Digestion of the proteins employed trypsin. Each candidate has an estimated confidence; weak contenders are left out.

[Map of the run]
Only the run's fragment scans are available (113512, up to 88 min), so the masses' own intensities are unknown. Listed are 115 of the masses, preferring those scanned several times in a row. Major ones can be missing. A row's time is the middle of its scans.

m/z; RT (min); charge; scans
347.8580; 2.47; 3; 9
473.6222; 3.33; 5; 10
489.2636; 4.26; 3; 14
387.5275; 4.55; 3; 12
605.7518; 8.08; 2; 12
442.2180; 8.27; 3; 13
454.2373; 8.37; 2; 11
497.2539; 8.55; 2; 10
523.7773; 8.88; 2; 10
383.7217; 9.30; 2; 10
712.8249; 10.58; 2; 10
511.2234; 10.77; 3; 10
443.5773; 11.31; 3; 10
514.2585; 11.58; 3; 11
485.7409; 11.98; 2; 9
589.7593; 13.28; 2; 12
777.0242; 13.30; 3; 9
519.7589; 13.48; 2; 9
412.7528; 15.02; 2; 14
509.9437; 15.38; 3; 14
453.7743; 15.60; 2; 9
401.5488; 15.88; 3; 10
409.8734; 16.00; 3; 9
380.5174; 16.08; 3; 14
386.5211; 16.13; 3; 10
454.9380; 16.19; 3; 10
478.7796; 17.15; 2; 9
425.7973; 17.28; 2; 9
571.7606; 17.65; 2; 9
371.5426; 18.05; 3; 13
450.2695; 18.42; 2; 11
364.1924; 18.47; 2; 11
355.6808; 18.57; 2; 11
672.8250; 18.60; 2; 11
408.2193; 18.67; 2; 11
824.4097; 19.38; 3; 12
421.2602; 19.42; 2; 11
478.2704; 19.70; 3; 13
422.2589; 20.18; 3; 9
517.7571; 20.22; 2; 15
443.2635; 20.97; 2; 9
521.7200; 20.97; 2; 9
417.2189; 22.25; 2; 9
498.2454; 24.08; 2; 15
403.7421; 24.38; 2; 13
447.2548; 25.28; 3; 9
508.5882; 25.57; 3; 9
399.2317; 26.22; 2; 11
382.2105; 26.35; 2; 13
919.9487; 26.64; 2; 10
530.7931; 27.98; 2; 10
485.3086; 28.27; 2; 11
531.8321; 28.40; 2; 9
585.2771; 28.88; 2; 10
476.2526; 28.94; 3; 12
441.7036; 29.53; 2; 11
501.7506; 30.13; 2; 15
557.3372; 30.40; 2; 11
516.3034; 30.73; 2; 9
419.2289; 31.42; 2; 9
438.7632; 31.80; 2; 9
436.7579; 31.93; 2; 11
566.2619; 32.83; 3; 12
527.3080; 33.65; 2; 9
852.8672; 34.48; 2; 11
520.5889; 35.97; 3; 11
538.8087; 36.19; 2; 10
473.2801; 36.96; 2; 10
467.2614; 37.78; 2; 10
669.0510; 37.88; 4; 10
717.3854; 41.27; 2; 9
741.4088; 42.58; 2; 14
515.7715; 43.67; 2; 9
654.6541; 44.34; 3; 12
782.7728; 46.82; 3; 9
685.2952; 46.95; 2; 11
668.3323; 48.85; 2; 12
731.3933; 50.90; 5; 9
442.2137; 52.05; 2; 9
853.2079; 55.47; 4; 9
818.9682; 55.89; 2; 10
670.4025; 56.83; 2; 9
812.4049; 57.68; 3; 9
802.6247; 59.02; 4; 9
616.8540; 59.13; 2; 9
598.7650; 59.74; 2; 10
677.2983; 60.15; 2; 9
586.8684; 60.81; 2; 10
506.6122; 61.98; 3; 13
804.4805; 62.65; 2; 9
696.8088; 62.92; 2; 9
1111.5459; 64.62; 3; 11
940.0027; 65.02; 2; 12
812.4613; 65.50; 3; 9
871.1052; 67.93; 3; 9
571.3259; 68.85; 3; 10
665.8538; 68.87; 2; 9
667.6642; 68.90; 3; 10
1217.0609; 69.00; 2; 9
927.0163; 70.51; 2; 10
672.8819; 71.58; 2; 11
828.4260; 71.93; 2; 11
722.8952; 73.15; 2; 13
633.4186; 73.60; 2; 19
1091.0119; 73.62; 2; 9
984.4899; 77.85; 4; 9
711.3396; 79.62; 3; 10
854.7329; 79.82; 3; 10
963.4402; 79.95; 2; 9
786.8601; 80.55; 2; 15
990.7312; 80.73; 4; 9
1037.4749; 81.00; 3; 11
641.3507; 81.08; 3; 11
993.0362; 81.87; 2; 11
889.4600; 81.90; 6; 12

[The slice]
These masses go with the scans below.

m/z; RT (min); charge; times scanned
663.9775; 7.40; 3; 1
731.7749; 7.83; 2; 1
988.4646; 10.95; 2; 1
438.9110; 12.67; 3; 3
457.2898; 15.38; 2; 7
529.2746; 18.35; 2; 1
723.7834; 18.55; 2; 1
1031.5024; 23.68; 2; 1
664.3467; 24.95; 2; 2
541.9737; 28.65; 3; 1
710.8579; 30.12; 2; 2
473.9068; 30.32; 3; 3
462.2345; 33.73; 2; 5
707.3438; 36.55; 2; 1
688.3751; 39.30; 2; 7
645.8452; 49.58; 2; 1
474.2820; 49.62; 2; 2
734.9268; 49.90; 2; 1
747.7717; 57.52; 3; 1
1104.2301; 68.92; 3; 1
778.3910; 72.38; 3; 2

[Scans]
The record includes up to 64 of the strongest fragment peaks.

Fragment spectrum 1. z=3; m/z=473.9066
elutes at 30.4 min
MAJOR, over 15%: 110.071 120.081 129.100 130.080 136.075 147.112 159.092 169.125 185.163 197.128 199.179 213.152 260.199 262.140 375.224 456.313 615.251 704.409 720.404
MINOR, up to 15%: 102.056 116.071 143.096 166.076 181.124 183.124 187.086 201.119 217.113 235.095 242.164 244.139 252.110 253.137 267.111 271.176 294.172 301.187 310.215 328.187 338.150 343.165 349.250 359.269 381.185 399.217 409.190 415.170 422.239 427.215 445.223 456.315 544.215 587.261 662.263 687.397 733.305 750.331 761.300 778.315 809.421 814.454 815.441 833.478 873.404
Annotation: 147.112 = y1 | 260.199 = y2 | 359.269 = y3 | 456.315 = y4 | 415.170 = b3 | 544.215 = b4 | 615.251 = b5 | 778.315 = b6 | 129.100 = y1-H2O | 761.300 = b6-NH3 | 587.261 = a5 | 102.056 = imm E | 110.071 = imm H | 136.075 = imm Y | 159.092 = imm W
Peptide: YNHEAYWPVLK - 99%

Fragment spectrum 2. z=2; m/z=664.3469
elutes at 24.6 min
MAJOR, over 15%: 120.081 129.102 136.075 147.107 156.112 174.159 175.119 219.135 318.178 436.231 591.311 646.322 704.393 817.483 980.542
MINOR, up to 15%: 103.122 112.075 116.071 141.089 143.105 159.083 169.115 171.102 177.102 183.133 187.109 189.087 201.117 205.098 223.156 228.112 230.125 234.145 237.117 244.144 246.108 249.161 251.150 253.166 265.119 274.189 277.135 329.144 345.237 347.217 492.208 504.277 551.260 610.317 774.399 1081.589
Annotation: 175.119 = y1 | 274.189 = y2 | 504.277 = y4 | 591.311 = y5 | 704.393 = y6 | 817.483 = y7 | 980.542 = y8 | 1081.589 = y9 | 246.108 = b3 | 329.144 = b4-H2O | 492.208 = b5-H2O | 136.075 = imm Y
Peptide: TGSTYILSTEVR via the M+1 peak - 99%

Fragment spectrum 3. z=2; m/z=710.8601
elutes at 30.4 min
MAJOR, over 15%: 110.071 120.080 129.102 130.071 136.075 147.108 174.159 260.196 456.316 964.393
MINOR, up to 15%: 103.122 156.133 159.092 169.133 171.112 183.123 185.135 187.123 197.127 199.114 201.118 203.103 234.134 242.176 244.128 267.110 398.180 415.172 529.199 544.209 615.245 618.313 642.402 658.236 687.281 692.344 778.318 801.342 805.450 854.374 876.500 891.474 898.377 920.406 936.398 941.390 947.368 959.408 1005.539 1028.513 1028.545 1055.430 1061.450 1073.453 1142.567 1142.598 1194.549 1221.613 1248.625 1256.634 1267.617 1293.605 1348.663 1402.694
Annotation: 260.196 = y2 | 456.316 = y4 | 642.402 = y5 | 805.450 = y6 | 876.500 = y7 | 1005.539 = y8 | 1142.598 = y9 | 1256.634 = y10 | 415.172 = b3 | 544.209 = b4 | 615.245 = b5 | 778.318 = b6 | 964.393 = b7 | 1061.450 = b8 | 129.102 = y1-H2O | 947.368 = b7-NH3 | 936.398 = a7 | 110.071 = imm H | 136.075 = imm Y | 159.092 = imm W
Peptide: YNHEAYWPVLK via the M+1 peak - 99%

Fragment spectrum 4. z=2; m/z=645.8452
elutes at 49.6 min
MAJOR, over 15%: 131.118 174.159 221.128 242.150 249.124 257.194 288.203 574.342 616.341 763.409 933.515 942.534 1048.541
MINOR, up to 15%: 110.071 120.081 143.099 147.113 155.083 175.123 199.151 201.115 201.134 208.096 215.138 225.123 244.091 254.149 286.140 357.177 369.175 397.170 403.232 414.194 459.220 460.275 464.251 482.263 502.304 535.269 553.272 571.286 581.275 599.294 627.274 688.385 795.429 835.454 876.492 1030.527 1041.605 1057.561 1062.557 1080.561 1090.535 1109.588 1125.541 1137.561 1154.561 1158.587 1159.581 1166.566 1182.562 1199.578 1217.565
Annotation: 288.203 = y2 | 403.232 = y3 | 616.341 = y5 | 763.409 = y6 | 876.492 = y7 | 933.515 = y8 | 1048.541 = y9 | 242.150 = b2 | 357.177 = b3 | 414.194 = b4 | 1030.527 = y9-H2O | 1158.587 = y10-H2O | 1159.581 = y10-NH3 | 225.123 = b2-NH3 | 397.170 = b4-NH3 | 286.140 = int DGI | 120.081 = imm F
Peptide: LQDGIFNVDLR via the M+1 peak - 99%

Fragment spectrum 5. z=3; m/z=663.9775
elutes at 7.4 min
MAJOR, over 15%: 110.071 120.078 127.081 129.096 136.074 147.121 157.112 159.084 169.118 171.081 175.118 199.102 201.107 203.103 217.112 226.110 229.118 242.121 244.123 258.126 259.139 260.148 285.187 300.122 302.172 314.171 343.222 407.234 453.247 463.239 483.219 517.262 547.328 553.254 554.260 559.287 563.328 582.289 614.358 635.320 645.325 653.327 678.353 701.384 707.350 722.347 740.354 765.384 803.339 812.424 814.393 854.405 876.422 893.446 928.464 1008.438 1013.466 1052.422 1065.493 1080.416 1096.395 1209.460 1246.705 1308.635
Annotation: 407.234 = y3 | 563.328 = y5 | 678.353 = y6 | 765.384 = y7 | 893.446 = y8 | 453.247 = b4 | 582.289 = b5 | 653.327 = b6 | 740.354 = b7 | 854.405 = b8 | 614.358 = y6-CH4SO | 701.384 = y7-CH4SO | 876.422 = y8-NH3 | 635.320 = b6-H2O | 722.347 = b7-H2O | 483.219 = int PQQE | 554.260 = int PQQEA
Peptide: VPQQEASNQDQSDGVM(ox)IK - 98%

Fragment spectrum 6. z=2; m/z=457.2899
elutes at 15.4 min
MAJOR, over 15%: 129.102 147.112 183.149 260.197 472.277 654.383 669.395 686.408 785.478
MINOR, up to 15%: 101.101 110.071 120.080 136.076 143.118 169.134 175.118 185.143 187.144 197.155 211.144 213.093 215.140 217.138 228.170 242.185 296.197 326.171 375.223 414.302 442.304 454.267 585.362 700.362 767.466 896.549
Annotation: 147.112 = y1 | 375.223 = y3 | 472.277 = y4 | 585.362 = y5 | 785.478 = y7 | 242.185 = b2 | 442.304 = b4 | 767.466 = b7 | 129.102 = y1-H2O | 454.267 = y4-H2O | 654.383 = y6-H2O | 326.171 = int PLD
Peptide: KLSIPLDK - 90%; alternatively KLSIPDLK - 10%
These differ by one swap of neighbours.

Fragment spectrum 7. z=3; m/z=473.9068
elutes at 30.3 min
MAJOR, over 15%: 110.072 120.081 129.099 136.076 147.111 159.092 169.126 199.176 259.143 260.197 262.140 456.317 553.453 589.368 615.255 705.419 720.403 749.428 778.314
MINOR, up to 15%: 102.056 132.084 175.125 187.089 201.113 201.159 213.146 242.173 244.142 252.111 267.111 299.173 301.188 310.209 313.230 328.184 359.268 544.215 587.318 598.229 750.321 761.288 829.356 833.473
Same precursor as scan 1 and at about the same time. Recurring here: that scan's b4, b5, b6, y1, y2, y3 and y4.
Annotation: 147.111 = y1 | 260.197 = y2 | 359.268 = y3 | 456.317 = y4 | 544.215 = b4 | 615.255 = b5 | 778.314 = b6 | 598.229 = b5-NH3 | 761.288 = b6-NH3 | 750.321 = a6 | 252.111 = int NH | 267.111 = int HE | 102.056 = imm E | 110.072 = imm H | 136.076 = imm Y | 159.092 = imm W
Peptide: YNHEAYWPVLK - 99%

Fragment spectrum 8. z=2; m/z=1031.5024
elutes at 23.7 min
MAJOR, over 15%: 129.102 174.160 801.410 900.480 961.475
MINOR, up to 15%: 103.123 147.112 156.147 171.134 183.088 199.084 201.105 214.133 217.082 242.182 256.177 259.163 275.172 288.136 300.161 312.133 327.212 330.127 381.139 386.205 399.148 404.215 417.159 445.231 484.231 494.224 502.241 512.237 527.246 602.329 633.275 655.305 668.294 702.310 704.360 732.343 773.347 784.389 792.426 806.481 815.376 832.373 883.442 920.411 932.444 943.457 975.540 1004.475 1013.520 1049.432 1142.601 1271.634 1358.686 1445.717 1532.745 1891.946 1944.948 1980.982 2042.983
Annotation: 147.112 = y1 | 275.172 = y2 | 404.215 = y3 | 704.360 = y6 | 801.410 = y7 | 900.480 = y8 | 1142.601 = y10 | 1271.634 = y11 | 1358.686 = y12 | 1445.717 = y13 | 1532.745 = y14 | 330.127 = b3 | 417.159 = b4 | 1049.432 = b10 | 129.102 = y1-H2O | 386.205 = y3-H2O | 784.389 = y7-NH3 | 883.442 = y8-NH3 | 399.148 = b4-H2O | 512.237 = b5-H2O | 527.246 = int PNSVE | 655.305 = int PNSVEQ
Peptide: EAESISSSEEIVPNSVEQK - 90%

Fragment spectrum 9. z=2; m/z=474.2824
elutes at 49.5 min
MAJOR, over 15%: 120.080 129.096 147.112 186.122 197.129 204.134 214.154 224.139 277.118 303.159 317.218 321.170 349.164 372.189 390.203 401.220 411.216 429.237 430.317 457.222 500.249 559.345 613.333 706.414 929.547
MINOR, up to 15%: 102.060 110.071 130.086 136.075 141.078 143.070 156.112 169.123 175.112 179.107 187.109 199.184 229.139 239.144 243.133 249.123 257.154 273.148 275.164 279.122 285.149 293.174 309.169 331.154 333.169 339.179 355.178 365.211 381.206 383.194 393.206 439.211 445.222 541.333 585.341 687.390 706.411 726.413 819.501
Annotation: 147.112 = y1 | 204.134 = y2 | 317.218 = y3 | 559.345 = y5 | 706.414 = y6 | 819.501 = y7 | 130.086 = y1-NH3 | 186.122 = y2-H2O | 187.109 = y2-NH3 | 541.333 = y5-H2O | 224.139 = b2-H2O | 372.189 = b3-NH3 | 500.249 = b4-H2O | 613.333 = b5-H2O | 726.413 = b6-H2O | 214.154 = a2 | 243.133 = int EL | 249.123 = int FE-CO | 277.118 = int FE | 390.203 = int LFE | 120.080 = imm F
Peptide: QLFELLGK - 99%

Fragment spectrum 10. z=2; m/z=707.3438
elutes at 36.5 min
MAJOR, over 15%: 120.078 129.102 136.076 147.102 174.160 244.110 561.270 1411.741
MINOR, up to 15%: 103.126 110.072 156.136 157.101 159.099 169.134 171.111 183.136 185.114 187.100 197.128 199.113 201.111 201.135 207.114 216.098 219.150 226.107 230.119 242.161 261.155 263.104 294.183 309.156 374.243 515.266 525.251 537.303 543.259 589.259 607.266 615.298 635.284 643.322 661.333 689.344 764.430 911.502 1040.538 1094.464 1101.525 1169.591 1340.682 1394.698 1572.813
Annotation: 261.155 = y2 | 374.243 = y3 | 537.303 = y4 | 764.430 = y6 | 911.502 = y7 | 1040.538 = y8 | 1169.591 = y9 | 129.102 = y1-H2O | 216.098 = a2 | 120.078 = imm F | 136.076 = imm Y
Peptide: NEEEFNLYLNK via the M+1 peak - 90%

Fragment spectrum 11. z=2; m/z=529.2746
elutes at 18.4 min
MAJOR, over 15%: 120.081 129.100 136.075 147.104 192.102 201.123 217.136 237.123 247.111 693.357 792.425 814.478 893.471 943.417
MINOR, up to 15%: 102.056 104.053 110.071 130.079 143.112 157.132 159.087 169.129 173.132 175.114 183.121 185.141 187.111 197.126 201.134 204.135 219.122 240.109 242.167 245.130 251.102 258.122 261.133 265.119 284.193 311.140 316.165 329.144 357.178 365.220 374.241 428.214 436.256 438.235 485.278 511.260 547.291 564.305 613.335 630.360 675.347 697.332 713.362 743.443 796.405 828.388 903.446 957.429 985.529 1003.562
Annotation: 365.220 = y3 | 436.256 = y4 | 693.357 = y6 | 792.425 = y7 | 893.471 = y8 | 265.119 = b2 | 201.123 = y2-NH3 | 547.291 = y5-NH3 | 675.347 = y6-H2O | 438.235 = y8-H2O++ | 247.111 = b2-H2O | 237.123 = a2 | 329.144 = int EQA | 357.178 = int VEQ | 428.214 = int VEQA | 102.056 = imm E | 120.081 = imm F | 136.075 = imm Y
Peptide: YTVEQAFAK via the M+1 peak - 99%

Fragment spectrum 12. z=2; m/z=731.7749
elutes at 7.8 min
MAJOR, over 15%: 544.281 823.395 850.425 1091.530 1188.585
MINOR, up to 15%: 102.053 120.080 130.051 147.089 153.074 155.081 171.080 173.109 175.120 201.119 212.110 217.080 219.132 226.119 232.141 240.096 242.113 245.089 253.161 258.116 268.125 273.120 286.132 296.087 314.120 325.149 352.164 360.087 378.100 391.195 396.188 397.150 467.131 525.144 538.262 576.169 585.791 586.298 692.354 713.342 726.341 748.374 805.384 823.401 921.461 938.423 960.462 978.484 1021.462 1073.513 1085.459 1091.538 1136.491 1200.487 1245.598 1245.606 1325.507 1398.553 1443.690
Annotation: 175.120 = y1 | 391.195 = y3 | 538.262 = y4 | 726.341 = y6 | 823.395 = y7 | 938.423 = y8 | 1085.459 = y9 | 1200.487 = y10 | 378.100 = b3 | 805.384 = y7-H2O | 1021.462 = y9-CH4SO | 1136.491 = y10-CH4SO | 360.087 = b3-H2O | 120.080 = imm F
Peptide: M(ox)DDM(ox)DPSTFESR - 99%

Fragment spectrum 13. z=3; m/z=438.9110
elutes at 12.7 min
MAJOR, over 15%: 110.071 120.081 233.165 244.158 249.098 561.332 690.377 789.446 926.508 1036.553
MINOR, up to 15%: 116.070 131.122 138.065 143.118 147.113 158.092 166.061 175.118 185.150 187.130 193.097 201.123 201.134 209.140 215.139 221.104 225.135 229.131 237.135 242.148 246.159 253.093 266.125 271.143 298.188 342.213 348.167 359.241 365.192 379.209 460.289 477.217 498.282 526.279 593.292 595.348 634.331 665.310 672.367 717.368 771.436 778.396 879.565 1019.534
Annotation: 175.118 = y1 | 246.159 = y2 | 359.241 = y3 | 460.289 = y4 | 561.332 = y5 | 690.377 = y6 | 789.446 = y7 | 926.508 = y8 | 526.279 = b4 | 158.092 = y1-NH3 | 229.131 = y2-NH3 | 342.213 = y3-NH3 | 672.367 = y6-H2O | 771.436 = y7-H2O | 1036.553 = y9-H2O | 233.165 = a2 | 498.282 = a4 | 209.140 = int HV-CO | 215.139 = int TL | 237.135 = int HV | 242.148 = int IQ | 266.125 = int QH | 365.192 = int QHV | 379.209 = int IQH | 110.071 = imm H | 120.081 = imm F
Peptide: FIQHVETTLAR - 99%

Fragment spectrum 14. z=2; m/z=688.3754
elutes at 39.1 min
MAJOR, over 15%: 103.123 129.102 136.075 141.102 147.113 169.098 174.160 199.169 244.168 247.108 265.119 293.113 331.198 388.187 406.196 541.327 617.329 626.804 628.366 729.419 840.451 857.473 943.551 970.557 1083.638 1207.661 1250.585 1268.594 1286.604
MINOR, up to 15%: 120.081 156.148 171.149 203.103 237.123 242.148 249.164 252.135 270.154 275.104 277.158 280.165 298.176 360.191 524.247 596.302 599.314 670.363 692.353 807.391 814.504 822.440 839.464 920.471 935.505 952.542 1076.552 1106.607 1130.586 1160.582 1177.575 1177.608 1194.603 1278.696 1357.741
Annotation: 147.113 = y1 | 244.168 = y2 | 331.198 = y3 | 628.366 = y6 | 729.419 = y7 | 857.473 = y8 | 970.557 = y9 | 1083.638 = y10 | 293.113 = b2 | 406.196 = b3 | 129.102 = y1-H2O | 839.464 = y8-H2O | 840.451 = y8-NH3 | 952.542 = y9-H2O | 275.104 = b2-H2O | 388.187 = b3-H2O | 265.119 = a2 | 242.148 = int LQ | 280.165 = int SPL-H2O | 298.176 = int SPL | 136.075 = imm Y
Peptide: EYLLQTSPLSPK - 99%
Further peaks fit a co-eluting peptide: VVTGVLDSLETSR (2+, m/z 688.37): 692.353 = y6 | 920.471 = y8 | 1076.552 = y10 | 1177.608 = y11

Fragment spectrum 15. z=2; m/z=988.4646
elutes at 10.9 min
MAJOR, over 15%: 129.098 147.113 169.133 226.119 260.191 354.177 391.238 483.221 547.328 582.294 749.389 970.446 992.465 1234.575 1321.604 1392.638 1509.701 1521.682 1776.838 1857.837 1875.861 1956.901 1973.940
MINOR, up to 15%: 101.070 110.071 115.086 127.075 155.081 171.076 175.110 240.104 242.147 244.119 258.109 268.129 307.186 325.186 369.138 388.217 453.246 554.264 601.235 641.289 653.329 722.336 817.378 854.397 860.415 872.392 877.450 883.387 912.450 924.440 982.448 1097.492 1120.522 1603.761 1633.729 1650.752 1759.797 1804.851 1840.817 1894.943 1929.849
Annotation: 147.113 = y1 | 391.238 = y3 | 547.328 = y5 | 749.389 = y7 | 877.450 = y8 | 992.465 = y9 | 1120.522 = y10 | 1234.575 = y11 | 1321.604 = y12 | 1392.638 = y13 | 1521.682 = y14 | 325.186 = b3 | 453.246 = b4 | 582.294 = b5 | 653.329 = b6 | 854.397 = b8 | 982.448 = b9 | 1097.492 = b10 | 860.415 = y8-NH3 | 1759.797 = y16-H2O | 1857.837 = y17-NH3 | 722.336 = b7-H2O | 169.133 = a2 | 354.177 = int PQQ | 483.221 = int PQQE | 641.289 = int PQQEAS | 101.070 = imm Q
Peptide: VPQQEASNQDQSDGVMIK via the M+2 peak - 99%

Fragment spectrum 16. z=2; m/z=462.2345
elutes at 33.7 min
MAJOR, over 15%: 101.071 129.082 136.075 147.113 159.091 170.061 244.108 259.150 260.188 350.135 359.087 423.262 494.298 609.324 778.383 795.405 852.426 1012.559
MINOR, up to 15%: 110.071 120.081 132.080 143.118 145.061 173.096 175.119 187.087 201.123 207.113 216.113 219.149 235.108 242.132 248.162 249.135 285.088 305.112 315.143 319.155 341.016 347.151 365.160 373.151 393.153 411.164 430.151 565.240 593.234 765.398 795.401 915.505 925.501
Annotation: 147.113 = y1 | 423.262 = y3 | 494.298 = y4 | 609.324 = y5 | 795.405 = y6 | 852.426 = y7 | 315.143 = b3 | 778.383 = y6-NH3 | 101.071 = a2 | 207.113 = int AY-CO | 216.113 = int GW-CO | 235.108 = int AY | 244.108 = int GW | 350.135 = int DAY | 373.151 = int WDA | 136.075 = imm Y | 159.091 = imm W
Peptide: AGWDAYLK - 99%

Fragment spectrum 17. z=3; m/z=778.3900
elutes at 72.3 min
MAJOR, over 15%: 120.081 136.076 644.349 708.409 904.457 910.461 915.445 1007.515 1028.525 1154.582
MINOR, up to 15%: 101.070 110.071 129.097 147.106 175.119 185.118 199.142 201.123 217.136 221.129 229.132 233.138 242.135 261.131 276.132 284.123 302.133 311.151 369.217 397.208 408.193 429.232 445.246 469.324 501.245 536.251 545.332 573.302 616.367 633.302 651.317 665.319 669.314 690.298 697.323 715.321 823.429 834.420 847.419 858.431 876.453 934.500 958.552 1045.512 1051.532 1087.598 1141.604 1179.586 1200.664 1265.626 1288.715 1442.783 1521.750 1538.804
Annotation: 175.119 = y1 | 708.409 = y6 | 823.429 = y7 | 910.461 = y8 | 1007.515 = y9 | 1154.582 = y10 | 445.246 = b4 | 573.302 = b6 | 904.457 = b9 | 1051.532 = b10 | 1179.586 = b11 | 1265.626 = y11-NH3 | 201.123 = int IS | 276.132 = int FQ | 408.193 = int PYF | 536.251 = int PYFQ | 101.070 = imm Q | 120.081 = imm F | 136.076 = imm Y
Peptide: PYLAGAAPYFQFPSDYGISLR - 99%

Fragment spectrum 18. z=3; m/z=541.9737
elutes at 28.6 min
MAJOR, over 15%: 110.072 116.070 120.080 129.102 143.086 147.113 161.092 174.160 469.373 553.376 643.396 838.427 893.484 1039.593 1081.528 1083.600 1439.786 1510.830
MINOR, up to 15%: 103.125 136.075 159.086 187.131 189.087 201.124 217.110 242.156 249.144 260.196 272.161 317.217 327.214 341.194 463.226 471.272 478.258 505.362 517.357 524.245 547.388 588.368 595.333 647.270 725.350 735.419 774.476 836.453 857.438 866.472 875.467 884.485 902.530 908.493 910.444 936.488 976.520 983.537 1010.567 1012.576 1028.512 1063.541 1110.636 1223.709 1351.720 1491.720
Annotation: 147.113 = y1 | 260.196 = y2 | 317.217 = y3 | 588.368 = y6 | 774.476 = y8 | 902.530 = y9 | 1039.593 = y10 | 1110.636 = y11 | 1223.709 = y12 | 1439.786 = y14 | 1510.830 = y15 | 272.161 = b3 | 129.102 = y1-H2O | 110.072 = imm H
Peptide: LASEIAHQSVASLGLK - 99%

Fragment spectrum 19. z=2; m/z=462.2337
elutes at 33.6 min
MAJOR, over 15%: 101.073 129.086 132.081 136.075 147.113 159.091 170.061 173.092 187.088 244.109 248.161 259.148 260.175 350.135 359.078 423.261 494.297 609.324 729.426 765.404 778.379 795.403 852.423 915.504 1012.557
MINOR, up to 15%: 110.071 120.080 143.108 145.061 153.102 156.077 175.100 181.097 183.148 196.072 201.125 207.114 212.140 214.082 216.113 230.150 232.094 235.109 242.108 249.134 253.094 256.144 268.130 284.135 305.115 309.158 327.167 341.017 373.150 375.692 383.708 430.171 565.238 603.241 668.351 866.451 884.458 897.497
The same precursor as scan 16 and at about the same time. Shared peaks include scan 16's y1, y3, y4, y5, y6 and y7.
Annotation: 147.113 = y1 | 423.261 = y3 | 494.297 = y4 | 609.324 = y5 | 795.403 = y6 | 852.423 = y7 | 430.171 = b4 | 778.379 = y6-NH3 | 350.135 = int DAY | 373.150 = int WDA | 136.075 = imm Y | 159.091 = imm W
Peptide: AGWDAYLK - 99%

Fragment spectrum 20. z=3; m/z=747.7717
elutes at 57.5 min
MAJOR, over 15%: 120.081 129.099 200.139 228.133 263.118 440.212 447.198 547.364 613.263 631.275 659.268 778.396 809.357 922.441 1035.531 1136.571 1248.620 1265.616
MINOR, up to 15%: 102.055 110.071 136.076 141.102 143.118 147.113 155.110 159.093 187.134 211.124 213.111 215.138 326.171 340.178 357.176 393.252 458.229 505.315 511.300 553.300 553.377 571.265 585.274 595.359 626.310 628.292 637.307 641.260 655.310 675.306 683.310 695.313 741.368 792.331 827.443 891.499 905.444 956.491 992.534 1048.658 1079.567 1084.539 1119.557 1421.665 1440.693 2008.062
Annotation: 147.113 = y1 | 778.396 = y6 | 891.499 = y7 | 992.534 = y8 | 1079.567 = y9 | 1048.658 = b11 | 143.118 = a2 | 102.055 = imm E | 136.076 = imm Y
Peptide: GLVNAPIKVVGLSTLPEIYEK via the M+1 peak - 75%; alternatively something else - 25%

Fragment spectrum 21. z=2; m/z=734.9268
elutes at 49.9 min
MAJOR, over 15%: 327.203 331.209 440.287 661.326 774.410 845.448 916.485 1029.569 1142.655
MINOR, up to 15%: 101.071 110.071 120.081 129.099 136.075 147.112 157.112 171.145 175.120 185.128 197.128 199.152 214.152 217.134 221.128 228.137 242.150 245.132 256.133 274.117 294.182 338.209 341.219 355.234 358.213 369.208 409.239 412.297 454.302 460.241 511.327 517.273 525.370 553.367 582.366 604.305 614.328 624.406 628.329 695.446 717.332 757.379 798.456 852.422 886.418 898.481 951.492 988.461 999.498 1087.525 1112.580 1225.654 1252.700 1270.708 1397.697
Annotation: 175.120 = y1 | 331.209 = y3 | 517.273 = y5 | 604.305 = y6 | 661.326 = y7 | 774.410 = y8 | 845.448 = y9 | 916.485 = y10 | 1029.569 = y11 | 1142.655 = y12 | 1270.708 = y13 | 327.203 = b3 | 440.287 = b4 | 553.367 = b5 | 624.406 = b6 | 695.446 = b7 | 757.379 = y8-NH3 | 898.481 = y10-H2O | 1252.700 = y13-H2O | 185.128 = int IA | 242.150 = int QL | 341.219 = int VQL | 355.234 = int QLI | 454.302 = int VQLI | 101.071 = imm Q
Peptide: VVQLIAAIGSAN(deam)GVR - 98%

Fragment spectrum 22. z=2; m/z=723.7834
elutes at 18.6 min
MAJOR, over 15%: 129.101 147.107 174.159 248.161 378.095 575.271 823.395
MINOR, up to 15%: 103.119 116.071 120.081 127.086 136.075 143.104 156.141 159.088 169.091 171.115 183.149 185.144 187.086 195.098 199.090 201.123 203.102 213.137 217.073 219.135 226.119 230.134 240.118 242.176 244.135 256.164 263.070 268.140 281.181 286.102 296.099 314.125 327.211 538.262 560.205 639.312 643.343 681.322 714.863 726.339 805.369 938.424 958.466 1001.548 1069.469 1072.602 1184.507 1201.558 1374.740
Against scan 12, the neutral mass is about 15.98 Da lighter. Recurring here: that scan's b3, y4, y6, y7 and y8. Moved by the same mass: scan 12's y9 to 1069.469, y10 to 1184.507.
Annotation: 538.262 = y4 | 639.312 = y5 | 726.339 = y6 | 823.395 = y7 | 938.424 = y8 | 1069.469 = y9 | 1184.507 = y10 | 263.070 = b2 | 378.095 = b3 | 805.369 = y7-H2O | 120.081 = imm F
Peptide: M(ox)DDMDPSTFESR - 90%

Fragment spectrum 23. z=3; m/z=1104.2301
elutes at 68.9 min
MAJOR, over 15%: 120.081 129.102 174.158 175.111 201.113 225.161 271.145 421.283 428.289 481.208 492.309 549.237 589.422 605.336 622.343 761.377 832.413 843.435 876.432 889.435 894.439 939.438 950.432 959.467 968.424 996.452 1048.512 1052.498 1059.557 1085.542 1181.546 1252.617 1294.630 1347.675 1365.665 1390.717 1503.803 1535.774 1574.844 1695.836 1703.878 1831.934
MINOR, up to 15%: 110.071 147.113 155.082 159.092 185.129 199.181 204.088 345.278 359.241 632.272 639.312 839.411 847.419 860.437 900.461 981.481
Annotation: 359.241 = y3 | 761.377 = y7 | 832.413 = y8 | 889.435 = y9 | 1052.498 = y10 | 1181.546 = y11 | 1294.630 = y12 | 1365.665 = y13 | 1535.774 = y15 | 622.343 = b13++ | 1390.717 = b14 | 1503.803 = b15 | 1574.844 = b16 | 1703.878 = b17 | 1831.934 = b19 | 639.312 = y12-NH3++ | 843.435 = b17-H2O++ | 199.181 = a2 | 155.082 = int GP | 185.129 = int IA | 110.071 = imm H
Peptide: LLGAHIIGPNAGEM(ox)IAEAGLALEYGASAEDIAR via the M+1 peak - 85%; alternatively something else - 15%

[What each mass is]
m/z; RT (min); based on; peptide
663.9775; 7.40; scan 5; VPQQEASNQDQSDGVM(ox)IK
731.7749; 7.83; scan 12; M(ox)DDM(ox)DPSTFESR
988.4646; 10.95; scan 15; VPQQEASNQDQSDGVMIK via the M+2 peak
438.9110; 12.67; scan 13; FIQHVETTLAR
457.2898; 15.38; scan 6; KLSIPLDK
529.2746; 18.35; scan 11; YTVEQAFAK via the M+1 peak
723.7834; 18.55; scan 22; M(ox)DDMDPSTFESR
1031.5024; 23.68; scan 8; EAESISSSEEIVPNSVEQK
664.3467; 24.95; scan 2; TGSTYILSTEVR via the M+1 peak
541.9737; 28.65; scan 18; LASEIAHQSVASLGLK
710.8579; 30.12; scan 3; YNHEAYWPVLK via the M+1 peak
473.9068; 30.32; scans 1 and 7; YNHEAYWPVLK
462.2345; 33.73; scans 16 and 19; AGWDAYLK
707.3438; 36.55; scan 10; NEEEFNLYLNK via the M+1 peak
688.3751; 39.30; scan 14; EYLLQTSPLSPK
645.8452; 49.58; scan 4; LQDGIFNVDLR via the M+1 peak
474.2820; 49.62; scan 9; QLFELLGK
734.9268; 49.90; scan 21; VVQLIAAIGSAN(deam)GVR
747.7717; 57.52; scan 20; GLVNAPIKVVGLSTLPEIYEK via the M+1 peak (uncertain)
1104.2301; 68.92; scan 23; LLGAHIIGPNAGEM(ox)IAEAGLALEYGASAEDIAR via the M+1 peak
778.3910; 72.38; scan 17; PYLAGAAPYFQFPSDYGISLR